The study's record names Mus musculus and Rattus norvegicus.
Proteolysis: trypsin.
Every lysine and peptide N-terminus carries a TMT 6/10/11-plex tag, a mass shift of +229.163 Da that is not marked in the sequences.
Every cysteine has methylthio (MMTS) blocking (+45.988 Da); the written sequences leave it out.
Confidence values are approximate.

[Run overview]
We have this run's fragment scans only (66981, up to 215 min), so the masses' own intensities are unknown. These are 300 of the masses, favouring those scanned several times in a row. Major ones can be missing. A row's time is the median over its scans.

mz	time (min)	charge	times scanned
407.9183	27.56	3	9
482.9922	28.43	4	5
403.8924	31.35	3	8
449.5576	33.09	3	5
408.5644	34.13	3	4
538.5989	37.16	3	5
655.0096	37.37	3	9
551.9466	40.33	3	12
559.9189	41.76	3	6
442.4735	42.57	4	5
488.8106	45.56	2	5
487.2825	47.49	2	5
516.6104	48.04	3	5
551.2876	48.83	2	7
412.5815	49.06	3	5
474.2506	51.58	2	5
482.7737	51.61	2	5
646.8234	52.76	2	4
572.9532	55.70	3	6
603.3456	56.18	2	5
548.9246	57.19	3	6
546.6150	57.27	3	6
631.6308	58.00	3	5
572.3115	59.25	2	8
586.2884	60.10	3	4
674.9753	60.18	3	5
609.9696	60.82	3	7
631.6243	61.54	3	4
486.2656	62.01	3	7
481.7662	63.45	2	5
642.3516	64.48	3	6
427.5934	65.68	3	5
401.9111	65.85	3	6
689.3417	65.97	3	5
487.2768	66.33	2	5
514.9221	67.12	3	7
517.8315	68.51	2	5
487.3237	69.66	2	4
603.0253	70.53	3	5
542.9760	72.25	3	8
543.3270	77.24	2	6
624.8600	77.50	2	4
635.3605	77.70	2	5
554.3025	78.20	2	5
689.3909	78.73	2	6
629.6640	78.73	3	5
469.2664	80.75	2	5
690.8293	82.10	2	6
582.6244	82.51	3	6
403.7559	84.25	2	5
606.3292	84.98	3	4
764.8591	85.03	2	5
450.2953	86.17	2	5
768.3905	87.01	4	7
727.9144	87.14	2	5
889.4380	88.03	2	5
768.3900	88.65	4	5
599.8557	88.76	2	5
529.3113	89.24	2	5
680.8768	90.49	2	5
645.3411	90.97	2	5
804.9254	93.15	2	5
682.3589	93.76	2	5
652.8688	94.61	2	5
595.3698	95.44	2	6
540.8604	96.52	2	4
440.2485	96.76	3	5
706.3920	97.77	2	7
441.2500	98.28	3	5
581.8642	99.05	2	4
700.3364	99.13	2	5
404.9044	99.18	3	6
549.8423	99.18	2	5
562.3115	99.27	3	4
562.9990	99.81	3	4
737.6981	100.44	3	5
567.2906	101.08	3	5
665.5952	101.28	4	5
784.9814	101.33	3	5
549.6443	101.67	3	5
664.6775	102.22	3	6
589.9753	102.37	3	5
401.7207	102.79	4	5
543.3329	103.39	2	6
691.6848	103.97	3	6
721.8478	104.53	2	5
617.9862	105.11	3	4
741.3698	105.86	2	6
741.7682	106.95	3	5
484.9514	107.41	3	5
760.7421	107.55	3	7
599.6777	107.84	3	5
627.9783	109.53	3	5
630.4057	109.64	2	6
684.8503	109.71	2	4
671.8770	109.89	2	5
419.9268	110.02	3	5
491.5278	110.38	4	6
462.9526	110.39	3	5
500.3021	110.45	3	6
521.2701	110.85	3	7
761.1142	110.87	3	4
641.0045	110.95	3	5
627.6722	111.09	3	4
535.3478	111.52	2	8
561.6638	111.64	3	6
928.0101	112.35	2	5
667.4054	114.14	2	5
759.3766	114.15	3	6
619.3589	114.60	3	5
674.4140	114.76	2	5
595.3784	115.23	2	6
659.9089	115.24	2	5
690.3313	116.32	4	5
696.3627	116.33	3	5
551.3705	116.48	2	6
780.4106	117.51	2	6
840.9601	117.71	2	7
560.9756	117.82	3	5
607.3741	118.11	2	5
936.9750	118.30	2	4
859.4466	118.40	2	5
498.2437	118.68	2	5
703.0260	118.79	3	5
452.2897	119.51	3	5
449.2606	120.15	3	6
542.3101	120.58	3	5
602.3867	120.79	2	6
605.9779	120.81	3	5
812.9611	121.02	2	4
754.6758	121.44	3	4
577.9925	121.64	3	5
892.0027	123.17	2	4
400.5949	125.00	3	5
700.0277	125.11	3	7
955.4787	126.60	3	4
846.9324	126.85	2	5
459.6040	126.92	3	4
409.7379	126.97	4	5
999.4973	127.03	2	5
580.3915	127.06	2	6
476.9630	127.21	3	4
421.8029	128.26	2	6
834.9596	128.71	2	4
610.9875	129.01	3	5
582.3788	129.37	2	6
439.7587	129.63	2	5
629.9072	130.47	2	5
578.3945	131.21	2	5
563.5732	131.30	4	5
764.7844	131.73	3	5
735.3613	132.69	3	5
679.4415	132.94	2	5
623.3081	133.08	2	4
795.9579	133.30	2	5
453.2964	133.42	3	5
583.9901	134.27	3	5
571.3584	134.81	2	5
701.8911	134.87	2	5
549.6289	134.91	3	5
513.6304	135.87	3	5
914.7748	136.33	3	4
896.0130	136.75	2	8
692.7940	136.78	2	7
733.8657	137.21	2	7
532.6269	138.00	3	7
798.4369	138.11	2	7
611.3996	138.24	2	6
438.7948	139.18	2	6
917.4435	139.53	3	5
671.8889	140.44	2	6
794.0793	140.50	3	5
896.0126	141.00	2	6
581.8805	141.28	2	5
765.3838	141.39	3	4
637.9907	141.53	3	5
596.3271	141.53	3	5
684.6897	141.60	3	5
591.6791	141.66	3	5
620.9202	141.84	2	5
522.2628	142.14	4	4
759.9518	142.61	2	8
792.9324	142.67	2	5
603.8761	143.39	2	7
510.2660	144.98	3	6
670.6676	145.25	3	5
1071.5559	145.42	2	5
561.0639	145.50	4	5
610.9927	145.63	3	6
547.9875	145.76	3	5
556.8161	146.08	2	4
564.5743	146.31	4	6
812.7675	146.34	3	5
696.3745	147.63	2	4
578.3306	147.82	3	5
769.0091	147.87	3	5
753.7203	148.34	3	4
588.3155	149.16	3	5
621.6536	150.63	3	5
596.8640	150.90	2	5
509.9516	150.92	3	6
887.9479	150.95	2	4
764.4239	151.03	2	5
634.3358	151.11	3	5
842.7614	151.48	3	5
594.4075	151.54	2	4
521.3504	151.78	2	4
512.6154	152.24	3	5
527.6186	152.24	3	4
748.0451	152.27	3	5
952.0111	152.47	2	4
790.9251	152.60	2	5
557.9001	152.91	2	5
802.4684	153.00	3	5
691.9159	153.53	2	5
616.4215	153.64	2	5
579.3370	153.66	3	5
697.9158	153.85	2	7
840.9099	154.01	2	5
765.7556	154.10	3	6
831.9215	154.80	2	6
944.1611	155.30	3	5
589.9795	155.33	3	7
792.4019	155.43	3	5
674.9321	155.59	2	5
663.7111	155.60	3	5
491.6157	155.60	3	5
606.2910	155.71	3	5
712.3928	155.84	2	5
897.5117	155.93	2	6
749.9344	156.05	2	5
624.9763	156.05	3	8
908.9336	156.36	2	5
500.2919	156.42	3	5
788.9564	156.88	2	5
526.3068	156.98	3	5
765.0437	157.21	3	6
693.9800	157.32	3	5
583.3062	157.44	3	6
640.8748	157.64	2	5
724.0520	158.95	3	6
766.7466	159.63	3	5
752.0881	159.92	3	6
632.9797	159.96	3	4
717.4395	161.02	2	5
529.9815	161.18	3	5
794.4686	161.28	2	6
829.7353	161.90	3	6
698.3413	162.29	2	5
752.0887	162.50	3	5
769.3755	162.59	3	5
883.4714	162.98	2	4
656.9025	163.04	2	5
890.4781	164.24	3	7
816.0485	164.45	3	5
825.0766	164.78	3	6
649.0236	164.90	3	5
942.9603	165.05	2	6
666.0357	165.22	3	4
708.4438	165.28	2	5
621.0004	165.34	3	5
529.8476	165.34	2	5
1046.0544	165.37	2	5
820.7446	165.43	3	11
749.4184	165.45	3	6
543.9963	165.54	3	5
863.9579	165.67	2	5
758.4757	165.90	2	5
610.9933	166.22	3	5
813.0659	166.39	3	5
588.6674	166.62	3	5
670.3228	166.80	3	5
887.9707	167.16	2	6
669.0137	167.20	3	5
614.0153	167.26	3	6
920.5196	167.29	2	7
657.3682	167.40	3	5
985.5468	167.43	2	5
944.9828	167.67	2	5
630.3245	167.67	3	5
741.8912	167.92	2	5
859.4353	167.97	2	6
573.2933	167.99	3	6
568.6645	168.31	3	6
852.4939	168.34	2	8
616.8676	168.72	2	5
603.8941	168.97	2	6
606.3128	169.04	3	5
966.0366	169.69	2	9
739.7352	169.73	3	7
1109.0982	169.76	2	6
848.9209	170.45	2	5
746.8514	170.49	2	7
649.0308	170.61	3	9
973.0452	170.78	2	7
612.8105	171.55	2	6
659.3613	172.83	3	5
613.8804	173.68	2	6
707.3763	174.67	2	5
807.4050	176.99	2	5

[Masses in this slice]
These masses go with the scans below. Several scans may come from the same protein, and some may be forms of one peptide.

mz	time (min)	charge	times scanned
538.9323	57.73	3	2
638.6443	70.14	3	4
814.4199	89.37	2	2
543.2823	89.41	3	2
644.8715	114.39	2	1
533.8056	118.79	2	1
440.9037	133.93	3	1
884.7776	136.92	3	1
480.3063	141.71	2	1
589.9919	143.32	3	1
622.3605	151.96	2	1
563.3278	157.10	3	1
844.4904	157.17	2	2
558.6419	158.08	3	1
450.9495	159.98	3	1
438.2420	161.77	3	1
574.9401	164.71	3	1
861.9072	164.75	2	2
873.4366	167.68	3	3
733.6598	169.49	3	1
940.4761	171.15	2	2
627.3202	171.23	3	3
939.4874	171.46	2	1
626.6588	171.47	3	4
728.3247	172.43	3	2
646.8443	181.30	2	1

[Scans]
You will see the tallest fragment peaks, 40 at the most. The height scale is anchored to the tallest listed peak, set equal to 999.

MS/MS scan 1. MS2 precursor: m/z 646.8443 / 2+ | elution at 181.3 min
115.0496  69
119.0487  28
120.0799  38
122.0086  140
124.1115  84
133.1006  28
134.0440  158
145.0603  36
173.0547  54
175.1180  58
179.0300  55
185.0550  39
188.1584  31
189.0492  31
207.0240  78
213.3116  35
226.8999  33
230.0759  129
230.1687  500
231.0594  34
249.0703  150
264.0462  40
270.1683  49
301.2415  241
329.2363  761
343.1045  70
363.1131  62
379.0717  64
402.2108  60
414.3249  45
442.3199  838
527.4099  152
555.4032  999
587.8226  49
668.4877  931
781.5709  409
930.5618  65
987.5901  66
Suggested sequence: VLLILCGGDD - 0.90
Protein: Annexin A4 (Anxa4, P55260, Rattus norvegicus)
Annotation: y1 = 134.04, y2 = 249.07, y4 = 363.11, b1 = 329.24, b2 = 442.32, b3 = 555.40, b4 = 668.49, b5 = 781.57, b6 = 930.56, b7 = 987.59, y2-18 = 231.06, a1 = 301.24, a2 = 414.32, a3 = 527.41, internal GG = 115.05, internal GD-28 = 145.06, internal GD = 173.05, internal CG-28 = 179.03, internal CG = 207.02, internal GGD = 230.08, internal CGG = 264.05, internal CGGD = 379.07, tag ion = 230.17

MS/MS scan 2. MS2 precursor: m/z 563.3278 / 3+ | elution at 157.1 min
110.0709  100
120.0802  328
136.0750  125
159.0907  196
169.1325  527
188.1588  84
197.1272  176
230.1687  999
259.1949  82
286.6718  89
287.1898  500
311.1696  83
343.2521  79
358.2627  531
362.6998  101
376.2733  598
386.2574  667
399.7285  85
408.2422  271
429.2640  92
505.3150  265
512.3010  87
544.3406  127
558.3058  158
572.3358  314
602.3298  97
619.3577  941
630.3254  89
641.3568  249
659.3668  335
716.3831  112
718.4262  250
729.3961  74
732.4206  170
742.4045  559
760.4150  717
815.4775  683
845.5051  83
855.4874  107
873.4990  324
Suggested sequence: GVWSTLPVNEK - 0.99
Protein: YTH domain-containing protein 1 (Ythdc1, Q9QY02, Rattus norvegicus)
Annotation: y1 = 376.27, y2 = 505.32, y3 = 619.36, y4 = 718.43, y5 = 815.48, y5^2 = 408.24, b1 = 287.19, b2 = 386.26, b3 = 572.34, b4 = 659.37, b5 = 760.42, b6 = 873.50, y3-17 = 602.33, y5-17^2 = 399.73, b4-18 = 641.36, b5-18 = 742.40, b6-18 = 855.49, a1 = 259.19, a2 = 358.26, a3 = 544.34, a5 = 732.42, a6 = 845.51, internal PV-28 = 169.13, internal PV = 197.13, internal PVN = 311.17, Imm-W = 159.09, tag ion = 230.17

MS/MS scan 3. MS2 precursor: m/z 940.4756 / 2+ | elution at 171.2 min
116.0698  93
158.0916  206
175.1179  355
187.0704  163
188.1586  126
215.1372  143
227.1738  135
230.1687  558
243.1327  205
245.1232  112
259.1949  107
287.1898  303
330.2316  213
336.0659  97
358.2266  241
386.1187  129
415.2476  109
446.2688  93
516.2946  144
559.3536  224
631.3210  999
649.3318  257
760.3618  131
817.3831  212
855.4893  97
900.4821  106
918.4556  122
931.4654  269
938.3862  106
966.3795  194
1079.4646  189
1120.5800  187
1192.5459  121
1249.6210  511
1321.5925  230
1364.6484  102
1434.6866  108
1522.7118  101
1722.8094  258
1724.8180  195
Suggested sequence: GAGTDEGCLIEILASR - 0.99
Protein: Annexin A4 (Anxa4, P55260, Rattus norvegicus)
Annotation: y1 = 175.12, y4 = 446.27, y5 = 559.35, y10 = 1120.58, y11 = 1249.62, y12 = 1364.65, y14 = 1522.71, b1 = 287.19, b2 = 358.23, b3 = 415.25, b4 = 516.29, b5 = 631.32, b6 = 760.36, b7 = 817.38, b8 = 966.38, b9 = 1079.46, b10 = 1192.55, b11 = 1321.59, y1-17 = 158.09, y2-17 = 245.12, a1 = 259.19, a2 = 330.23, a8 = 938.39, precursor-18^2 = 931.47, internal EG = 187.07, internal IE-28 = 215.14, internal LI = 227.17, internal IE = 243.13, internal EGC = 336.07, tag ion = 230.17

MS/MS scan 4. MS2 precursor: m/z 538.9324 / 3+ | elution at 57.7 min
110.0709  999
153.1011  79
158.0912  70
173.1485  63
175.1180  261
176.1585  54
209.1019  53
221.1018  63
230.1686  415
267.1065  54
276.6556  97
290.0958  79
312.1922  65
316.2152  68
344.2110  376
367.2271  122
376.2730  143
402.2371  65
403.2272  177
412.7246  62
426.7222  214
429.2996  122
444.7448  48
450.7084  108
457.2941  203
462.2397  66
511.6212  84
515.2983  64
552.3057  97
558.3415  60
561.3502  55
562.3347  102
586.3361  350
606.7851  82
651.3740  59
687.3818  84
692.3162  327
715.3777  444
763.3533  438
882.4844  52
Suggested sequence: NIEEHASSDVER - 0.99
Protein: Ras-related protein Rab-8B (Rab8b, P70550, Rattus norvegicus)
Annotation: y1 = 175.12, y3 = 403.23, y6 = 692.32, y7 = 763.35, y8^2 = 450.71, b1 = 344.21, b2 = 457.29, b3 = 586.34, b4 = 715.38, b5^2 = 426.72, b6^2 = 462.24, b9^2 = 606.79, y1-17 = 158.09, a1 = 316.22, a2 = 429.30, a3 = 558.34, a4 = 687.38, internal HA = 209.10, internal EH = 267.11, internal SSD = 290.10, Imm-H = 110.07, tag ion = 230.17

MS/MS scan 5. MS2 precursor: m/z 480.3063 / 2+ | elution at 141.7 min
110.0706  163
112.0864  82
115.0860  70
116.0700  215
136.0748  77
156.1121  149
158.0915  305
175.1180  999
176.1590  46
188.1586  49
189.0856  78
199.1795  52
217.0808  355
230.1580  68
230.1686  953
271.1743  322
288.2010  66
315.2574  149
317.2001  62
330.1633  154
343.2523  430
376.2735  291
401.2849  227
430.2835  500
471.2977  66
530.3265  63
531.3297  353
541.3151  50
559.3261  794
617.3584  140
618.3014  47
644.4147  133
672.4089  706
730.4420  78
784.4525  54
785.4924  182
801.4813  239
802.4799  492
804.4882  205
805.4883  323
Suggested sequence: unidentified

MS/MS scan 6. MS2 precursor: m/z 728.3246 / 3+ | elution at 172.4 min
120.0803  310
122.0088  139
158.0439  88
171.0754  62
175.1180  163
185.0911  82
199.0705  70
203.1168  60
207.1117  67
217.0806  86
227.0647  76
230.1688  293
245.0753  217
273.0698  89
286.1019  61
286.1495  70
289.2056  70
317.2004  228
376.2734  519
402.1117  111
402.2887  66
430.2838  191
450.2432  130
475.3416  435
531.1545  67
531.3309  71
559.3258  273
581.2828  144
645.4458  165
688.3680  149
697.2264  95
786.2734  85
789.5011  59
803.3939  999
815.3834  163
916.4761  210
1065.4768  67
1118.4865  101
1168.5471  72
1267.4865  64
Suggested sequence: SLEEDICSDTSFMFQR - 0.99
Protein: Annexin A4 (Anxa4, P55260, Rattus norvegicus)
Annotation: y1 = 175.12, y3 = 450.24, y4 = 581.28, y6 = 815.38, y9 = 1118.49, y10 = 1267.49, b1 = 317.20, b2 = 430.28, b3 = 559.33, b4 = 688.37, b5 = 803.39, b6 = 916.48, b7 = 1065.48, y2-17 = 286.15, a1 = 289.21, a2 = 402.29, a3 = 531.33, internal DT-18 = 199.07, internal DT = 217.08, internal ED-18 = 227.06, internal ED = 245.08, Imm-F = 120.08, tag ion = 230.17

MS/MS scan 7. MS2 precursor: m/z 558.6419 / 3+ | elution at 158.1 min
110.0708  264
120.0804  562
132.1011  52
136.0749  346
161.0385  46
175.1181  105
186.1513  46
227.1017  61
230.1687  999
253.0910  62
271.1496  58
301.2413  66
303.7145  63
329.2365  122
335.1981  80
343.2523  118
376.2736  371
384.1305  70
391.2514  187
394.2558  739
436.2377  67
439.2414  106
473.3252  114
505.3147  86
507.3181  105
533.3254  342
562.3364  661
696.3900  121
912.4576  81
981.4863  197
Suggested sequence: VFGYTDSLGEK - 0.99
Protein: UPF0415 protein C7orf25 homolog (Q5M888, Rattus norvegicus)
Annotation: y1 = 376.27, y2 = 505.31, y3 = 562.34, y6^2 = 439.24, b1 = 329.24, b3 = 533.33, b4 = 696.39, b6 = 912.46, b7-18 = 981.49, a1 = 301.24, Imm-F = 120.08, Imm-Y = 136.07, tag ion = 230.17

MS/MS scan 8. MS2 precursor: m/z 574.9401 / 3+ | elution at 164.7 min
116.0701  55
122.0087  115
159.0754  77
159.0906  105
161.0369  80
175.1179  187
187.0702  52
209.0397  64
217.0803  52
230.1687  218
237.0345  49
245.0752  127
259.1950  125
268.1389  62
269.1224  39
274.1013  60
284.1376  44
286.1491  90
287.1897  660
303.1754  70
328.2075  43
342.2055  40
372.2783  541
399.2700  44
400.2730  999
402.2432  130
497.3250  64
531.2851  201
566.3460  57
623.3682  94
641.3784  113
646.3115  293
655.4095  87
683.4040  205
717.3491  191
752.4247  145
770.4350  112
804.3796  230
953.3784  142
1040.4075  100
Suggested sequence: GLPWSCSADEVQR - 0.99
Protein: Heterogeneous nuclear ribonucleoprotein H (Hnrnph1, O35737, Mus musculus)
Annotation: y1 = 175.12, y2 = 303.18, y3 = 402.24, y4 = 531.29, y5 = 646.31, y6 = 717.35, y7 = 804.38, y8 = 953.38, y9 = 1040.41, b1 = 287.19, b2 = 400.27, b3 = 497.33, b4 = 683.40, b5 = 770.44, y2-17 = 286.15, b5-18 = 752.42, a1 = 259.20, a2 = 372.28, a4 = 655.41, internal SA = 159.08, internal AD = 187.07, internal SC-28 = 209.04, internal DE-28 = 217.08, internal SC = 237.03, internal DE = 245.08, internal SAD = 274.10, internal PW = 284.14, Imm-W = 159.09, tag ion = 230.17

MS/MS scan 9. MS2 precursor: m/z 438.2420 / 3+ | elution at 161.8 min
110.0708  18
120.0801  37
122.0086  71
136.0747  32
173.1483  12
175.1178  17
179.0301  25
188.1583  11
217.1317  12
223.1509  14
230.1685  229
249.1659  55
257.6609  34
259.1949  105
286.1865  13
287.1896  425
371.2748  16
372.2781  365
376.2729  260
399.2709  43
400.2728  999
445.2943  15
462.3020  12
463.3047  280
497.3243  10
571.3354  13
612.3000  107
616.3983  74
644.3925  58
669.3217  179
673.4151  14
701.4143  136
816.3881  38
Suggested sequence: GLPFGCSK - 0.99
Protein: Heterogeneous nuclear ribonucleoprotein H (Hnrnph1, O35737, Mus musculus) (or a close relative)
Annotation: y1 = 376.27, y2 = 463.30, y3 = 612.30, y4 = 669.32, y5 = 816.39, b1 = 287.19, b2 = 400.27, b3 = 497.32, b4 = 644.39, b5 = 701.41, y2-18 = 445.29, y2-18^2 = 223.15, a1 = 259.19, a2 = 372.28, a4 = 616.40, a5 = 673.42, Imm-F = 120.08, tag ion = 230.17

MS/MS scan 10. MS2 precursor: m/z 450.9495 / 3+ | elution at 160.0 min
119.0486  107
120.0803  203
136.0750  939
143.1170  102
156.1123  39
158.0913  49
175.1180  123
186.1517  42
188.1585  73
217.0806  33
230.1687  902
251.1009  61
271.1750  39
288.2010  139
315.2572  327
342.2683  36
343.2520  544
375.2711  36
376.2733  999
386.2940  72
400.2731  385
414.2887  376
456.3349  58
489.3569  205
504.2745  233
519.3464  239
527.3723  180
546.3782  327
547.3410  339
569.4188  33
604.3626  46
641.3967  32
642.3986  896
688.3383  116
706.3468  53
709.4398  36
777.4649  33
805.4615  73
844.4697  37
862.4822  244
Suggested sequence: LAIDYGIK - 0.75 / LALDYGIK - 0.25
Protein: Ras-related protein Rab-8B (Rab8b, P70550, Rattus norvegicus) (or a close relative)
Annotation (best match): y1 = 376.27, y2 = 489.36, y3 = 546.38, y4 = 709.44, b1 = 343.25, b2 = 414.29, b3 = 527.37, b4 = 642.40, b5 = 805.46, b6 = 862.48, b6-18 = 844.47, a1 = 315.26, a2 = 386.29, a5 = 777.46, Imm-Y = 136.08, tag ion = 230.17

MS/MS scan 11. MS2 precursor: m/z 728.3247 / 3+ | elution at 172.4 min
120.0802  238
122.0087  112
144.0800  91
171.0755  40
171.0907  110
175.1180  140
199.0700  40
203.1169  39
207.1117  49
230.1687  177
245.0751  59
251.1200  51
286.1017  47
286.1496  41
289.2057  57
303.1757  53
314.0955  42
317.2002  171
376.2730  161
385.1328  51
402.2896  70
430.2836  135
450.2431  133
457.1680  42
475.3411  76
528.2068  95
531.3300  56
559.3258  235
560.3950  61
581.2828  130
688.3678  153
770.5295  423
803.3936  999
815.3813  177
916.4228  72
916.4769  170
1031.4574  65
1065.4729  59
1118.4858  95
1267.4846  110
The same precursor as scan 6 and at about the same time. Recurring here: scan 6's b6, b7, y1, y3, y4, y6, y9 and y10.
Suggested sequence: SLEEDICSDTSFMFQR - 0.99
Protein: Annexin A4 (Anxa4, P55260, Rattus norvegicus)
Annotation: y1 = 175.12, y2 = 303.18, y3 = 450.24, y4 = 581.28, y6 = 815.38, y7 = 916.42, y8 = 1031.46, y9 = 1118.49, y10 = 1267.48, b1 = 317.20, b2 = 430.28, b3 = 559.33, b4 = 688.37, b5 = 803.39, b6 = 916.48, b7 = 1065.47, y2-17 = 286.15, a1 = 289.21, a2 = 402.29, a3 = 531.33, internal ED = 245.08, Imm-F = 120.08, tag ion = 230.17

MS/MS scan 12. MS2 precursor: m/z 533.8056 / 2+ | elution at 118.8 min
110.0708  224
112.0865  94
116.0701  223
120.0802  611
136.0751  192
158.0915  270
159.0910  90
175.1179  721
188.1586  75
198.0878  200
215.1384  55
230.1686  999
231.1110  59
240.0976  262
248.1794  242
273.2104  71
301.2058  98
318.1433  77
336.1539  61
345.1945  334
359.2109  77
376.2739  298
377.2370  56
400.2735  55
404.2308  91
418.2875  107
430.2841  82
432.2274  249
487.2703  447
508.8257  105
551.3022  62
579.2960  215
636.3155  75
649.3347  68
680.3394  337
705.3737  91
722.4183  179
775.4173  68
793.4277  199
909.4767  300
Suggested sequence: DSFTLVR - 0.99
Protein: Tissue factor (F3, P42533, Rattus norvegicus)
Annotation: y1 = 175.12, y6 = 722.42, b1 = 345.19, b2 = 432.23, b3 = 579.30, b4 = 680.34, b5 = 793.43, y1-17 = 158.09, b5-18 = 775.42, a2 = 404.23, a3 = 551.30, internal TL = 215.14, internal SFT-18 = 318.14, internal SFT = 336.15, Imm-R-17 = 112.09, Imm-F = 120.08, tag ion = 230.17

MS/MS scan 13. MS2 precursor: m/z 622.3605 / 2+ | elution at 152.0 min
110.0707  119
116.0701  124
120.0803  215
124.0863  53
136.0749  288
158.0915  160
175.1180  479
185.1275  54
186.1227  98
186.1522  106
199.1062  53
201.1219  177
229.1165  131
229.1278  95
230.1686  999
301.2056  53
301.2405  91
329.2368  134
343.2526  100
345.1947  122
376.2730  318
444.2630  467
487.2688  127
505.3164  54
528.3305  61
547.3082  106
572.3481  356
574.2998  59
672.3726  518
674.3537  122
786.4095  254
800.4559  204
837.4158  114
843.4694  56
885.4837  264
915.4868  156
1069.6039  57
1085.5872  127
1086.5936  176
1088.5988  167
Suggested sequence: VDLDNVLAR - 0.99
Protein: UPF0415 protein C7orf25 homolog (Q5M888, Rattus norvegicus)
Annotation: y1 = 175.12, y5 = 572.35, y7 = 800.46, y8 = 915.49, b1 = 329.24, b2 = 444.26, b4 = 672.37, b5 = 786.41, b6 = 885.48, b8 = 1069.60, y1-17 = 158.09, y2-17 = 229.13, a1 = 301.24, internal LA = 185.13, internal DL-28 = 201.12, internal DL = 229.12, tag ion = 230.17

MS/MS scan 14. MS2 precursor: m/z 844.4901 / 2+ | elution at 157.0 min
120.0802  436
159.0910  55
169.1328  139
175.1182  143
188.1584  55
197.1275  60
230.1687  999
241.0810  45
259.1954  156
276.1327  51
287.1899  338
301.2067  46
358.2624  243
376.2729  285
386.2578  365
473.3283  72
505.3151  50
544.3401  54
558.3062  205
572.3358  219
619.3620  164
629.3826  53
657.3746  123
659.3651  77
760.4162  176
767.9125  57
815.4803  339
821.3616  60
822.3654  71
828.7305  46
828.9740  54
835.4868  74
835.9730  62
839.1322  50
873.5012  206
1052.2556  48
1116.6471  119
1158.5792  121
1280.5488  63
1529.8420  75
Same neutral mass as scan 2, in a different charge state and at about the same time. Recurring here: scan 2's b3, b4, b5, b6, y1, y2, y3 and y5.
Suggested sequence: GVWSTLPVNEK - 0.99
Protein: YTH domain-containing protein 1 (Ythdc1, Q9QY02, Rattus norvegicus)
Annotation: y1 = 376.27, y2 = 505.32, y3 = 619.36, y5 = 815.48, y8 = 1116.65, b1 = 287.19, b2 = 386.26, b3 = 572.34, b4 = 659.37, b5 = 760.42, b6 = 873.50, a1 = 259.20, a2 = 358.26, a3 = 544.34, precursor-18^2 = 835.49, precursor-17^2 = 835.97, internal PV-28 = 169.13, internal PV = 197.13, Imm-W = 159.09, tag ion = 230.17

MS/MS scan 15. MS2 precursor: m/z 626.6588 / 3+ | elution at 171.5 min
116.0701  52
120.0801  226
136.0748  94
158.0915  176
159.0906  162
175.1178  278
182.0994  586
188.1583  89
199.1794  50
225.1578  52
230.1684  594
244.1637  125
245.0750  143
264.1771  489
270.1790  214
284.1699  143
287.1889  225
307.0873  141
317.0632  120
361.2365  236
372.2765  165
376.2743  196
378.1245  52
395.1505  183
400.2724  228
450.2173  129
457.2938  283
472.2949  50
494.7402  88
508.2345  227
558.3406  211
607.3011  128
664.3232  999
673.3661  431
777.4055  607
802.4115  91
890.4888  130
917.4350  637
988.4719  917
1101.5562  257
Suggested sequence: GLGTDEDAIIGVLACR - 0.99
Protein: Annexin A4 (Anxa4, P55260, Rattus norvegicus)
Annotation: y1 = 175.12, y3 = 395.15, y4 = 508.23, y5 = 607.30, y6 = 664.32, y7 = 777.41, y8 = 890.49, b1 = 287.19, b2 = 400.27, b3 = 457.29, b4 = 558.34, b5 = 673.37, b6 = 802.41, b7 = 917.44, b8 = 988.47, b9 = 1101.56, y1-17 = 158.09, y2-17 = 307.09, y3-17 = 378.12, a2 = 372.28, internal DE = 245.08, internal IGV = 270.18, tag ion = 230.17

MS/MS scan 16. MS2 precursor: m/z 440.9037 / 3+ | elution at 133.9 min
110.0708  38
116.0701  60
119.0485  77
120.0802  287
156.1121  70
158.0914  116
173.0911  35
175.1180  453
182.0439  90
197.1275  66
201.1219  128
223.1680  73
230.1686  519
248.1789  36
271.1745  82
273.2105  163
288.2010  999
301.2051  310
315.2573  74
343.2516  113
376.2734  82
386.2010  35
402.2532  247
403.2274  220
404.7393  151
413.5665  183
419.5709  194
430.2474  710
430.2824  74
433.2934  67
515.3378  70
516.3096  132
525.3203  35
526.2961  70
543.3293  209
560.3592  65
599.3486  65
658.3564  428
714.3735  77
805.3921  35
Suggested sequence: AEIDM[Oxidation]LDIR - 0.99
Protein: a variant or close relative of Annexin A4 (Anxa4, P55260, Rattus norvegicus)
Annotation: y1 = 175.12, y2 = 288.20, y3 = 403.23, y4 = 516.31, b1 = 301.21, b2 = 430.25, b3 = 543.33, b4 = 658.36, b5 = 805.39, y1-17 = 158.09, y2-17 = 271.17, y3-17 = 386.20, y5-64 = 599.35, y6-64 = 714.37, b3-18 = 525.32, a1 = 273.21, a2 = 402.25, a3 = 515.34, precursor-64^3 = 419.57, tag ion = 230.17

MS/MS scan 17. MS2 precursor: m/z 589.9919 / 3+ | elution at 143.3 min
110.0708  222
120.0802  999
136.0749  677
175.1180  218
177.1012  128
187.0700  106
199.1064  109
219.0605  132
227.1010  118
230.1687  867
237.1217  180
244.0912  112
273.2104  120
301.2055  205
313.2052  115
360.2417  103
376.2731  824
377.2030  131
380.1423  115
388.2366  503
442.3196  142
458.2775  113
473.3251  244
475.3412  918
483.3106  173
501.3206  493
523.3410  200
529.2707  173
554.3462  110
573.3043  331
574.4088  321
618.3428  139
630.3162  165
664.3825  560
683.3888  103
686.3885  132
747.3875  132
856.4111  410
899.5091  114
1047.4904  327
Suggested sequence: M[Oxidation]LGAEGGEGFVVK - 0.99
Protein: Heterogeneous nuclear ribonucleoprotein H (Hnrnph1, O35737, Mus musculus)
Annotation: y1 = 376.27, y2 = 475.34, y3 = 574.41, b1 = 377.20, b4 = 618.34, b5 = 747.39, b9 = 1047.49, b3-64 = 483.31, b4-64 = 554.35, b5-64 = 683.39, internal EGG = 244.09, Imm-F = 120.08, tag ion = 230.17
Probably co-isolated: ASLYPCPETPQER (3+, m/z 589.28): y1 = 175.12, b2 = 388.24, b3 = 501.32, y4 = 529.27, y5 = 630.32, b4 = 664.38, y7 = 856.41

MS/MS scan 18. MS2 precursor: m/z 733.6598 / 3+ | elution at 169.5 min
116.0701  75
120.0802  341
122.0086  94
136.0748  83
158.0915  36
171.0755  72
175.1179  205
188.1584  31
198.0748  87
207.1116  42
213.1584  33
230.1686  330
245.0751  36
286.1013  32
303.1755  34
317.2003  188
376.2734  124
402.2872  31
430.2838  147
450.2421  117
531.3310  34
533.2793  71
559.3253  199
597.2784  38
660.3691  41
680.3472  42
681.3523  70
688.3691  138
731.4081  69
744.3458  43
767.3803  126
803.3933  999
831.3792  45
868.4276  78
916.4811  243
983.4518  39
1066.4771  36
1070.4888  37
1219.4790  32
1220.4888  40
Against scan 11, this peptide measures about 16.01 Da heavier. Shared peaks include that scan's b2, b3, b4, b5, b6, y1, y2 and y3. Shifted by that mass: that scan's y4 to 597.28, y6 to 831.38.
Suggested sequence: SLEEDICSDTSFM[Oxidation]FQR - 0.90
Protein: Annexin A4 (Anxa4, P55260, Rattus norvegicus)
Annotation: y1 = 175.12, y2 = 303.18, y3 = 450.24, y4 = 597.28, y5 = 744.35, y6 = 831.38, b1 = 317.20, b2 = 430.28, b3 = 559.33, b4 = 688.37, b5 = 803.39, b6 = 916.48, y1-17 = 158.09, y4-64 = 533.28, y5-64 = 680.35, y6-64 = 767.38, y7-64 = 868.43, y8-64 = 983.45, y9-64 = 1070.49, y10-64 = 1219.48, a2 = 402.29, a3 = 531.33, a4 = 660.37, internal ED = 245.08, Imm-F = 120.08, tag ion = 230.17, y10-64 13C = 1220.49

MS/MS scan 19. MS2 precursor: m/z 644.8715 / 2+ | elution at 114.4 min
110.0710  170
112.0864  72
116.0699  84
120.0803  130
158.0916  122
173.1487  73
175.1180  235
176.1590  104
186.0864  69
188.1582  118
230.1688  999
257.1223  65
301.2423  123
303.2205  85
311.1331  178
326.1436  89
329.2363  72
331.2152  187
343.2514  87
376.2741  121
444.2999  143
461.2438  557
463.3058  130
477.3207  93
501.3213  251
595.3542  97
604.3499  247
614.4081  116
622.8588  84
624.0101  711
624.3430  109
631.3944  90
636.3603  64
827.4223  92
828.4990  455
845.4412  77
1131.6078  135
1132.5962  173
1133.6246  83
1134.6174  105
Suggested sequence: TLGLVDTGQR - 0.99
Protein: Plasma membrane ascorbate-dependent reductase CYBRD1 (Cybrd1, Q5RKJ2, Rattus norvegicus)
Annotation: y1 = 175.12, y4 = 461.24, y8 = 845.44, b1 = 331.22, b2 = 444.30, b3 = 501.32, b4 = 614.41, b6 = 828.50, y1-17 = 158.09, a1 = 303.22, precursor-17^2 = 636.36, Imm-R-17 = 112.09, tag ion = 230.17

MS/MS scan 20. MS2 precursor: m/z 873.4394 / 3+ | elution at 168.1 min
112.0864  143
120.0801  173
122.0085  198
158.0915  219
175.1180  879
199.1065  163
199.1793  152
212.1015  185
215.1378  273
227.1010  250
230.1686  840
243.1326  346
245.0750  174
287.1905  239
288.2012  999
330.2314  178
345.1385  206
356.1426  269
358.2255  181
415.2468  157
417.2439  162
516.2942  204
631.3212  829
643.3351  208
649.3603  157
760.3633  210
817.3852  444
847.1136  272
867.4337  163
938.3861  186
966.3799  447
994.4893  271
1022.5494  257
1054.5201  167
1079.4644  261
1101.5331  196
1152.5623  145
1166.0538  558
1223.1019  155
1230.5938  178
Against scan 3, the neutral mass is about 738.36 Da heavier. Shared peaks include that scan's b3, b4, b5, b6, b7, b8, b9 and y1.
Suggested sequence: GAGTDEGCLIEILASRNPEEIR - 0.99
Protein: Annexin A4 (Anxa4, P55260, Rattus norvegicus)
Annotation: y1 = 175.12, y2 = 288.20, y3 = 417.24, y5 = 643.34, y11^2 = 649.36, y17^2 = 994.49, b1 = 287.19, b2 = 358.23, b3 = 415.25, b4 = 516.29, b5 = 631.32, b6 = 760.36, b7 = 817.39, b8 = 966.38, b9 = 1079.46, b19^2 = 1101.53, b20^2 = 1166.05, y1-17 = 158.09, y9-17 = 1054.52, a2 = 330.23, a8 = 938.39, precursor-18^3 = 867.43, internal PE-28 = 199.11, internal NP = 212.10, internal IE-28 = 215.14, internal PE = 227.10, internal IE = 243.13, internal DE = 245.08, internal AGTD = 345.14, internal PEE = 356.14, Imm-R-17 = 112.09, tag ion = 230.17

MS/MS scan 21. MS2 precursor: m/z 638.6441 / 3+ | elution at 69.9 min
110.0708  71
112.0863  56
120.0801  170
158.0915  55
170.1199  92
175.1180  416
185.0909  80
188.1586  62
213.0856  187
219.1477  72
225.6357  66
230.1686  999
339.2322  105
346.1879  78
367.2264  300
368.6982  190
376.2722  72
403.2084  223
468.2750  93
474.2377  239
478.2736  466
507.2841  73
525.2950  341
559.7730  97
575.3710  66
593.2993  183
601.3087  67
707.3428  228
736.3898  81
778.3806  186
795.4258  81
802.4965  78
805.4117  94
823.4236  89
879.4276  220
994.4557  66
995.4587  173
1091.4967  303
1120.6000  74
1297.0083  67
Suggested sequence: HTGPNSPDTANDGFVR - 0.99
Protein: Heterogeneous nuclear ribonucleoprotein H (Hnrnph1, O35737, Mus musculus) (or a close relative)
Annotation: y1 = 175.12, y4 = 478.27, y5 = 593.30, y6 = 707.34, y7 = 778.38, y8 = 879.43, y9 = 994.46, y10 = 1091.50, b1 = 367.23, b2 = 468.28, b3 = 525.30, b5 = 736.39, b5^2 = 368.70, b6 = 823.42, y1-17 = 158.09, b2-18^2 = 225.64, b3-18 = 507.28, b6-18 = 805.41, b6-18^2 = 403.21, b9-18^2 = 559.77, a1 = 339.23, a6 = 795.43, internal SP = 185.09, internal PD = 213.09, Imm-H = 110.07, Imm-R-17 = 112.09, Imm-F = 120.08, tag ion = 230.17

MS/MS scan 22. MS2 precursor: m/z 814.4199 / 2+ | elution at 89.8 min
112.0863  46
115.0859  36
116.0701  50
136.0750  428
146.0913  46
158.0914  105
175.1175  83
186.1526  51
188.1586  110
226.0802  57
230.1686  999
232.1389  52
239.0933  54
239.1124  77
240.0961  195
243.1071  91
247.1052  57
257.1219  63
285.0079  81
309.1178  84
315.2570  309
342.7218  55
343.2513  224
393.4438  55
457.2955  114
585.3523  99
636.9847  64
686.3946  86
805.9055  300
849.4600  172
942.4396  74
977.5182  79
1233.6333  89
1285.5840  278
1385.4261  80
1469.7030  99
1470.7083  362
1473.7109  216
Suggested sequence: INQTYQQQYGR - 0.99
Protein: Annexin A4 (Anxa4, P55260, Rattus norvegicus)
Annotation: y1 = 175.12, y2 = 232.14, y7 = 942.44, y10 = 1285.58, b1 = 343.25, b2 = 457.30, b3 = 585.35, b4 = 686.39, b5 = 849.46, b6 = 977.52, b8 = 1233.63, y1-17 = 158.09, a1 = 315.26, precursor-17^2 = 805.91, internal NQ = 243.11, internal QQ = 257.12, Imm-R-17 = 112.09, Imm-Y = 136.08, tag ion = 230.17

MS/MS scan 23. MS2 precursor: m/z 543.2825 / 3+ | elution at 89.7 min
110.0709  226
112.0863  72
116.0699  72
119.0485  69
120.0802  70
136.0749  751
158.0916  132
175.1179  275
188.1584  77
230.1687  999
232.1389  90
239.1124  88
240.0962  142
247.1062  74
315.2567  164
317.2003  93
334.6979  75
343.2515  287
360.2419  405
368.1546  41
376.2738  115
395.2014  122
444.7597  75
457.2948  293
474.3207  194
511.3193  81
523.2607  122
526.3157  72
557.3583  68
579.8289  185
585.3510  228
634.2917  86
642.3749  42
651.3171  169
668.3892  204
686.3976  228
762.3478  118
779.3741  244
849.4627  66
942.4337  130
Same neutral mass as scan 22, in a different charge state and at about the same time. Recurring here: that scan's b1, b2, b3, b4, b5, y1, y2 and y7.
Suggested sequence: INQTYQQQYGR - 0.99
Protein: Annexin A4 (Anxa4, P55260, Rattus norvegicus)
Annotation: y1 = 175.12, y2 = 232.14, y3 = 395.20, y4 = 523.26, y5 = 651.32, y6 = 779.37, y7 = 942.43, b1 = 343.25, b2 = 457.29, b3 = 585.35, b4 = 686.40, b5 = 849.46, y1-17 = 158.09, y5-17 = 634.29, y6-17 = 762.35, b4-18 = 668.39, a1 = 315.26, a3 = 557.36, Imm-R-17 = 112.09, Imm-Y = 136.07, tag ion = 230.17

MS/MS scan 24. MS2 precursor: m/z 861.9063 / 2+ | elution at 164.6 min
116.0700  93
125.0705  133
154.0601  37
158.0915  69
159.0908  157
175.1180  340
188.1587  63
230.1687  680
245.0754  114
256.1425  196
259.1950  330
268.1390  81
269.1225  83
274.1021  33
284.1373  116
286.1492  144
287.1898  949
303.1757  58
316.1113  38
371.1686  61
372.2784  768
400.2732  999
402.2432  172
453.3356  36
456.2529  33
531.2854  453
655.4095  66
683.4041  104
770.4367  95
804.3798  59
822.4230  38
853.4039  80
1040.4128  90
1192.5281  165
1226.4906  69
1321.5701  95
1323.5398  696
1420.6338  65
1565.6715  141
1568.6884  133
The same neutral mass as scan 8, in a different charge state and at about the same time. Shared peaks include that scan's b4, b5, y1, y2, y3, y4, y7 and y9.
Suggested sequence: GLPWSCSADEVQR - 0.99
Protein: Heterogeneous nuclear ribonucleoprotein H (Hnrnph1, O35737, Mus musculus)
Annotation: y1 = 175.12, y2 = 303.18, y3 = 402.24, y4 = 531.29, y7 = 804.38, y9 = 1040.41, y10 = 1226.49, y11 = 1323.54, b1 = 287.19, b2 = 400.27, b4 = 683.40, b5 = 770.44, b9 = 1192.53, b10 = 1321.57, b11 = 1420.63, y1-17 = 158.09, y2-17 = 286.15, a1 = 259.20, a2 = 372.28, a4 = 655.41, internal DE = 245.08, internal PW-28 = 256.14, internal SAD = 274.10, internal PW = 284.14, internal ADE = 316.11, internal PWS = 371.17, Imm-W = 159.09, tag ion = 230.17

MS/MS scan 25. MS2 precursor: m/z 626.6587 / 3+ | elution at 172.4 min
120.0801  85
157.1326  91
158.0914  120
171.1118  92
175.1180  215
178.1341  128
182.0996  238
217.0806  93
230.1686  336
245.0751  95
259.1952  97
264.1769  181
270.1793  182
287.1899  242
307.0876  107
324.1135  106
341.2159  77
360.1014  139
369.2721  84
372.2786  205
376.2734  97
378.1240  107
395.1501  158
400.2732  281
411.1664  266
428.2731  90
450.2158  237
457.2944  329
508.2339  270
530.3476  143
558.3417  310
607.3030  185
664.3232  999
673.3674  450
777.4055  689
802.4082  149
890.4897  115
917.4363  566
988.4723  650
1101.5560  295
The same precursor as scan 15. The peaks in common include scan 15's b9, y1, y3, y4, y5, y6, y7 and y8.
Suggested sequence: GLGTDEDAIIGVLACR - 0.99
Protein: Annexin A4 (Anxa4, P55260, Rattus norvegicus)
Annotation: y1 = 175.12, y2 = 324.11, y3 = 395.15, y4 = 508.23, y5 = 607.30, y6 = 664.32, y7 = 777.41, y8 = 890.49, b1 = 287.19, b2 = 400.27, b3 = 457.29, b4 = 558.34, b5 = 673.37, b6 = 802.41, b7 = 917.44, b8 = 988.47, b9 = 1101.56, y1-17 = 158.09, y2-17 = 307.09, y3-17 = 378.12, a1 = 259.20, a2 = 372.28, a4 = 530.35, internal LG = 171.11, internal TD = 217.08, internal DE = 245.08, internal IGV = 270.18, internal GVLA = 341.22, internal DED = 360.10, tag ion = 230.17

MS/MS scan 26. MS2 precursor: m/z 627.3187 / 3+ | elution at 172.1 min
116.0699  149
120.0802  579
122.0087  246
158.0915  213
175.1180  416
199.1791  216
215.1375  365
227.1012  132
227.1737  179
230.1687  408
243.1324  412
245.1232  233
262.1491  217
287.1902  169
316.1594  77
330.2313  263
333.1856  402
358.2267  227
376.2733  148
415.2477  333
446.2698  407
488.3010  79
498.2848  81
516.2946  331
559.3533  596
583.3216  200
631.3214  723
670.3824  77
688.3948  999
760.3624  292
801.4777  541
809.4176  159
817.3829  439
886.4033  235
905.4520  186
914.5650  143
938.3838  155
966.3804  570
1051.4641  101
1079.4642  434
The same neutral mass as scan 3, in a different charge state. Shared peaks include that scan's b5, b6, b7, b8, b9, y1, y4 and y5.
Suggested sequence: GAGTDEGCLIEILASR - 0.99
Protein: Annexin A4 (Anxa4, P55260, Rattus norvegicus)
Annotation: y1 = 175.12, y2 = 262.15, y3 = 333.19, y4 = 446.27, y5 = 559.35, y6 = 688.39, y7 = 801.48, y8 = 914.57, b1 = 287.19, b2 = 358.23, b3 = 415.25, b4 = 516.29, b5 = 631.32, b6 = 760.36, b7 = 817.38, b8 = 966.38, b9 = 1079.46, y1-17 = 158.09, y2-17 = 245.12, y3-17 = 316.16, y6-18 = 670.38, b4-18 = 498.28, a2 = 330.23, a4 = 488.30, a8 = 938.38, a9 = 1051.46, internal LI-28 = 199.18, internal IE-28 = 215.14, internal LI = 227.17, internal IE = 243.13, tag ion = 230.17

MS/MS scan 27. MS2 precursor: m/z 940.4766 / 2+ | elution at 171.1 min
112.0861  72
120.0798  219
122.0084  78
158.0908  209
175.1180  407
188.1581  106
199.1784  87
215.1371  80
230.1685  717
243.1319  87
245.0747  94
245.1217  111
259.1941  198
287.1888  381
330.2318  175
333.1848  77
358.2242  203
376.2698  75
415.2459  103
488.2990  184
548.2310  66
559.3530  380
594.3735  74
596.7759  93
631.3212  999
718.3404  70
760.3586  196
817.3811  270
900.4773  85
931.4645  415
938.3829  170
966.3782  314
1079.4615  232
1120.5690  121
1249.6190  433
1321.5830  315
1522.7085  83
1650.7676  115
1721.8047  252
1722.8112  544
Same precursor as scan 3 and at about the same time. Recurring here: that scan's b8, b9, b11, y1, y5, y10, y11 and y14.
Suggested sequence: GAGTDEGCLIEILASR - 0.99
Protein: Annexin A4 (Anxa4, P55260, Rattus norvegicus)
Annotation: y1 = 175.12, y3 = 333.18, y5 = 559.35, y10 = 1120.57, y11 = 1249.62, y14 = 1522.71, b1 = 287.19, b2 = 358.22, b3 = 415.25, b5 = 631.32, b6 = 760.36, b7 = 817.38, b8 = 966.38, b9 = 1079.46, b11 = 1321.58, y1-17 = 158.09, y2-17 = 245.12, a1 = 259.19, a2 = 330.23, a8 = 938.38, precursor-18^2 = 931.46, internal IE-28 = 215.14, internal IE = 243.13, internal DE = 245.07, Imm-R-17 = 112.09, tag ion = 230.17

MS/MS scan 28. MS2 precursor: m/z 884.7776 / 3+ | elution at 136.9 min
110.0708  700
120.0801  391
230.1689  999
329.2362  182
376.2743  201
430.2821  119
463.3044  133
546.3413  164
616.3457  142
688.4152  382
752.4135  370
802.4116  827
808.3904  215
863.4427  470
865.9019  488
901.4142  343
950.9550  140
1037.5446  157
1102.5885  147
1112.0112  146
Suggested sequence: VTGEADVEFATHEDAVAAM[Oxidation]SK - 0.99
Protein: Heterogeneous nuclear ribonucleoprotein H (Hnrnph1, O35737, Mus musculus)
Annotation: y1 = 376.27, y2 = 463.30, y5 = 752.41, y8 = 1037.54, y19^2 = 1112.01, b1 = 329.24, b2 = 430.28, b4 = 616.35, b6 = 802.41, b13^2 = 808.39, b14^2 = 865.90, b15^2 = 901.41, b16^2 = 950.96, y3-64 = 546.34, y5-64 = 688.42, y9-64 = 1102.59, precursor-64^3 = 863.44, Imm-H = 110.07, Imm-F = 120.08, tag ion = 230.17

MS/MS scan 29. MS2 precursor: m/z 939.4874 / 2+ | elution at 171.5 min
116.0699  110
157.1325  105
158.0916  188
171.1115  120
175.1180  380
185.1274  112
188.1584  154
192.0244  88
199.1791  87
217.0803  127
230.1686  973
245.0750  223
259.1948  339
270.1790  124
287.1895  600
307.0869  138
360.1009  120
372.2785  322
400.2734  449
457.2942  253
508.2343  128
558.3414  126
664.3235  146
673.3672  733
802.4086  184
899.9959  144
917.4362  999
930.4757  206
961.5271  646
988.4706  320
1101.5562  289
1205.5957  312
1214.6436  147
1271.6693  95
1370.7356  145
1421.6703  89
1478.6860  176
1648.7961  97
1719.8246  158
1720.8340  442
The same neutral mass as scan 15, in a different charge state and at about the same time. Recurring here: scan 15's b5, b6, b7, b8, b9, y1, y4 and y6.
Suggested sequence: GLGTDEDAIIGVLACR - 0.90
Protein: Annexin A4 (Anxa4, P55260, Rattus norvegicus)
Annotation: y1 = 175.12, y4 = 508.23, y6 = 664.32, y9 = 961.53, y11 = 1205.60, y13 = 1421.67, y14 = 1478.69, b1 = 287.19, b2 = 400.27, b3 = 457.29, b4 = 558.34, b5 = 673.37, b6 = 802.41, b7 = 917.44, b8 = 988.47, b9 = 1101.56, b10 = 1214.64, b11 = 1271.67, b12 = 1370.74, y1-17 = 158.09, y2-17 = 307.09, a1 = 259.19, a2 = 372.28, precursor-18^2 = 930.48, internal AI-28 = 157.13, internal LG = 171.11, internal AI = 185.13, internal TD = 217.08, internal DE = 245.08, internal IGV = 270.18, internal DED = 360.10, tag ion = 230.17

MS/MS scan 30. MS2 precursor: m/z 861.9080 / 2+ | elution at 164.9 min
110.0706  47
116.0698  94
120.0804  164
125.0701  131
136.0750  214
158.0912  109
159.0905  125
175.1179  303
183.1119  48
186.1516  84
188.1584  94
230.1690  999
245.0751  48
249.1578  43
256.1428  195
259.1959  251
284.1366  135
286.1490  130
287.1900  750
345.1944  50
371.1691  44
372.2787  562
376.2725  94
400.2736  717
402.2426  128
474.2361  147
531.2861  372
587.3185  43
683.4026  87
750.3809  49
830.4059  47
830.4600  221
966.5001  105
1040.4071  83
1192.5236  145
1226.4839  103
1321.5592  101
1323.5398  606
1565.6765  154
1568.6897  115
The same neutral mass as scan 8, in a different charge state and at about the same time. The peaks in common include scan 8's b1, b2, b4, y1, y3, y4 and y9.
Suggested sequence: GLPWSCSADEVQR - 0.99
Protein: Heterogeneous nuclear ribonucleoprotein H (Hnrnph1, O35737, Mus musculus)
Annotation: y1 = 175.12, y3 = 402.24, y4 = 531.29, y9 = 1040.41, y10 = 1226.48, y11 = 1323.54, b1 = 287.19, b2 = 400.27, b4 = 683.40, b9 = 1192.52, b10 = 1321.56, y1-17 = 158.09, y2-17 = 286.15, a1 = 259.20, a2 = 372.28, internal DE = 245.08, internal PW-28 = 256.14, internal PW = 284.14, internal PWS = 371.17, Imm-W = 159.09, tag ion = 230.17

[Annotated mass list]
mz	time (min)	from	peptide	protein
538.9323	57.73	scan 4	NIEEHASSDVER	Rab8b
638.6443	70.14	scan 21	HTGPNSPDTANDGFVR	Hnrnph1 (or a close relative)
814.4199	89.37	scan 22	INQTYQQQYGR	Anxa4
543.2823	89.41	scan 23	INQTYQQQYGR	Anxa4
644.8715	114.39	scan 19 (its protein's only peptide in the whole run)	TLGLVDTGQR	Cybrd1 (rests on one peptide)
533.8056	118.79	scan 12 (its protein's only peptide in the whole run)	DSFTLVR	F3 (rests on one peptide)
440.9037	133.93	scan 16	AEIDM[Oxidation]LDIR	a variant or close relative of Anxa4
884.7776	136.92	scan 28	VTGEADVEFATHEDAVAAM[Oxidation]SK	Hnrnph1
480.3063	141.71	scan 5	no label	-
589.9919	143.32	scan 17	M[Oxidation]LGAEGGEGFVVK	Hnrnph1
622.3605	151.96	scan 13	VDLDNVLAR	UPF0415 protein C7orf25 homolog (Q5M888)
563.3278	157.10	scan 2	GVWSTLPVNEK	Ythdc1
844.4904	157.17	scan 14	GVWSTLPVNEK	Ythdc1
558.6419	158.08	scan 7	VFGYTDSLGEK	UPF0415 protein C7orf25 homolog (Q5M888)
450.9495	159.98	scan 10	LAIDYGIK (I or L uncertain)	Rab8b (or a close relative)
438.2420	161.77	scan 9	GLPFGCSK	Hnrnph1 (or a close relative)
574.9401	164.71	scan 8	GLPWSCSADEVQR	Hnrnph1
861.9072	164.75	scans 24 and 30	GLPWSCSADEVQR	Hnrnph1
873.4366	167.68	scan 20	GAGTDEGCLIEILASRNPEEIR	Anxa4
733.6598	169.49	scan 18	SLEEDICSDTSFM[Oxidation]FQR	Anxa4
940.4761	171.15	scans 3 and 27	GAGTDEGCLIEILASR	Anxa4
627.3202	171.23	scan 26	GAGTDEGCLIEILASR	Anxa4
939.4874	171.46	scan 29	GLGTDEDAIIGVLACR	Anxa4
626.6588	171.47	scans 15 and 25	GLGTDEDAIIGVLACR	Anxa4
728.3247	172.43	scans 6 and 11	SLEEDICSDTSFMFQR	Anxa4
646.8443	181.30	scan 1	VLLILCGGDD	Anxa4

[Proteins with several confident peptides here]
- Scans 1, 3, 6, 11, 15, 16, 18, 20, 22, 23, 25, 26, 27 and 29: 7 peptides of Annexin A4 (Anxa4, P55260, Rattus norvegicus) or of its close relatives.
- Scans 4 and 10: 2 peptides of Ras-related protein Rab-8B (Rab8b, P70550, Rattus norvegicus). These scans cover residues 105-116 and 139-146 of its 207 residues. 1 of the peptides could also come from a close relative.
- Scans 7 and 13: 2 peptides of UPF0415 protein C7orf25 homolog (Q5M888, Rattus norvegicus). These scans cover residues 91-101 and 225-233 of its 421 residues.
- Scans 8, 9, 17, 21, 24, 28 and 30: 5 peptides of Heterogeneous nuclear ribonucleoprotein H (Hnrnph1, O35737, Mus musculus). These scans cover residues 2-14, 17-29, 99-114, 117-124 and 327-347 of its 449 residues. 2 of the peptides could also come from a close relative.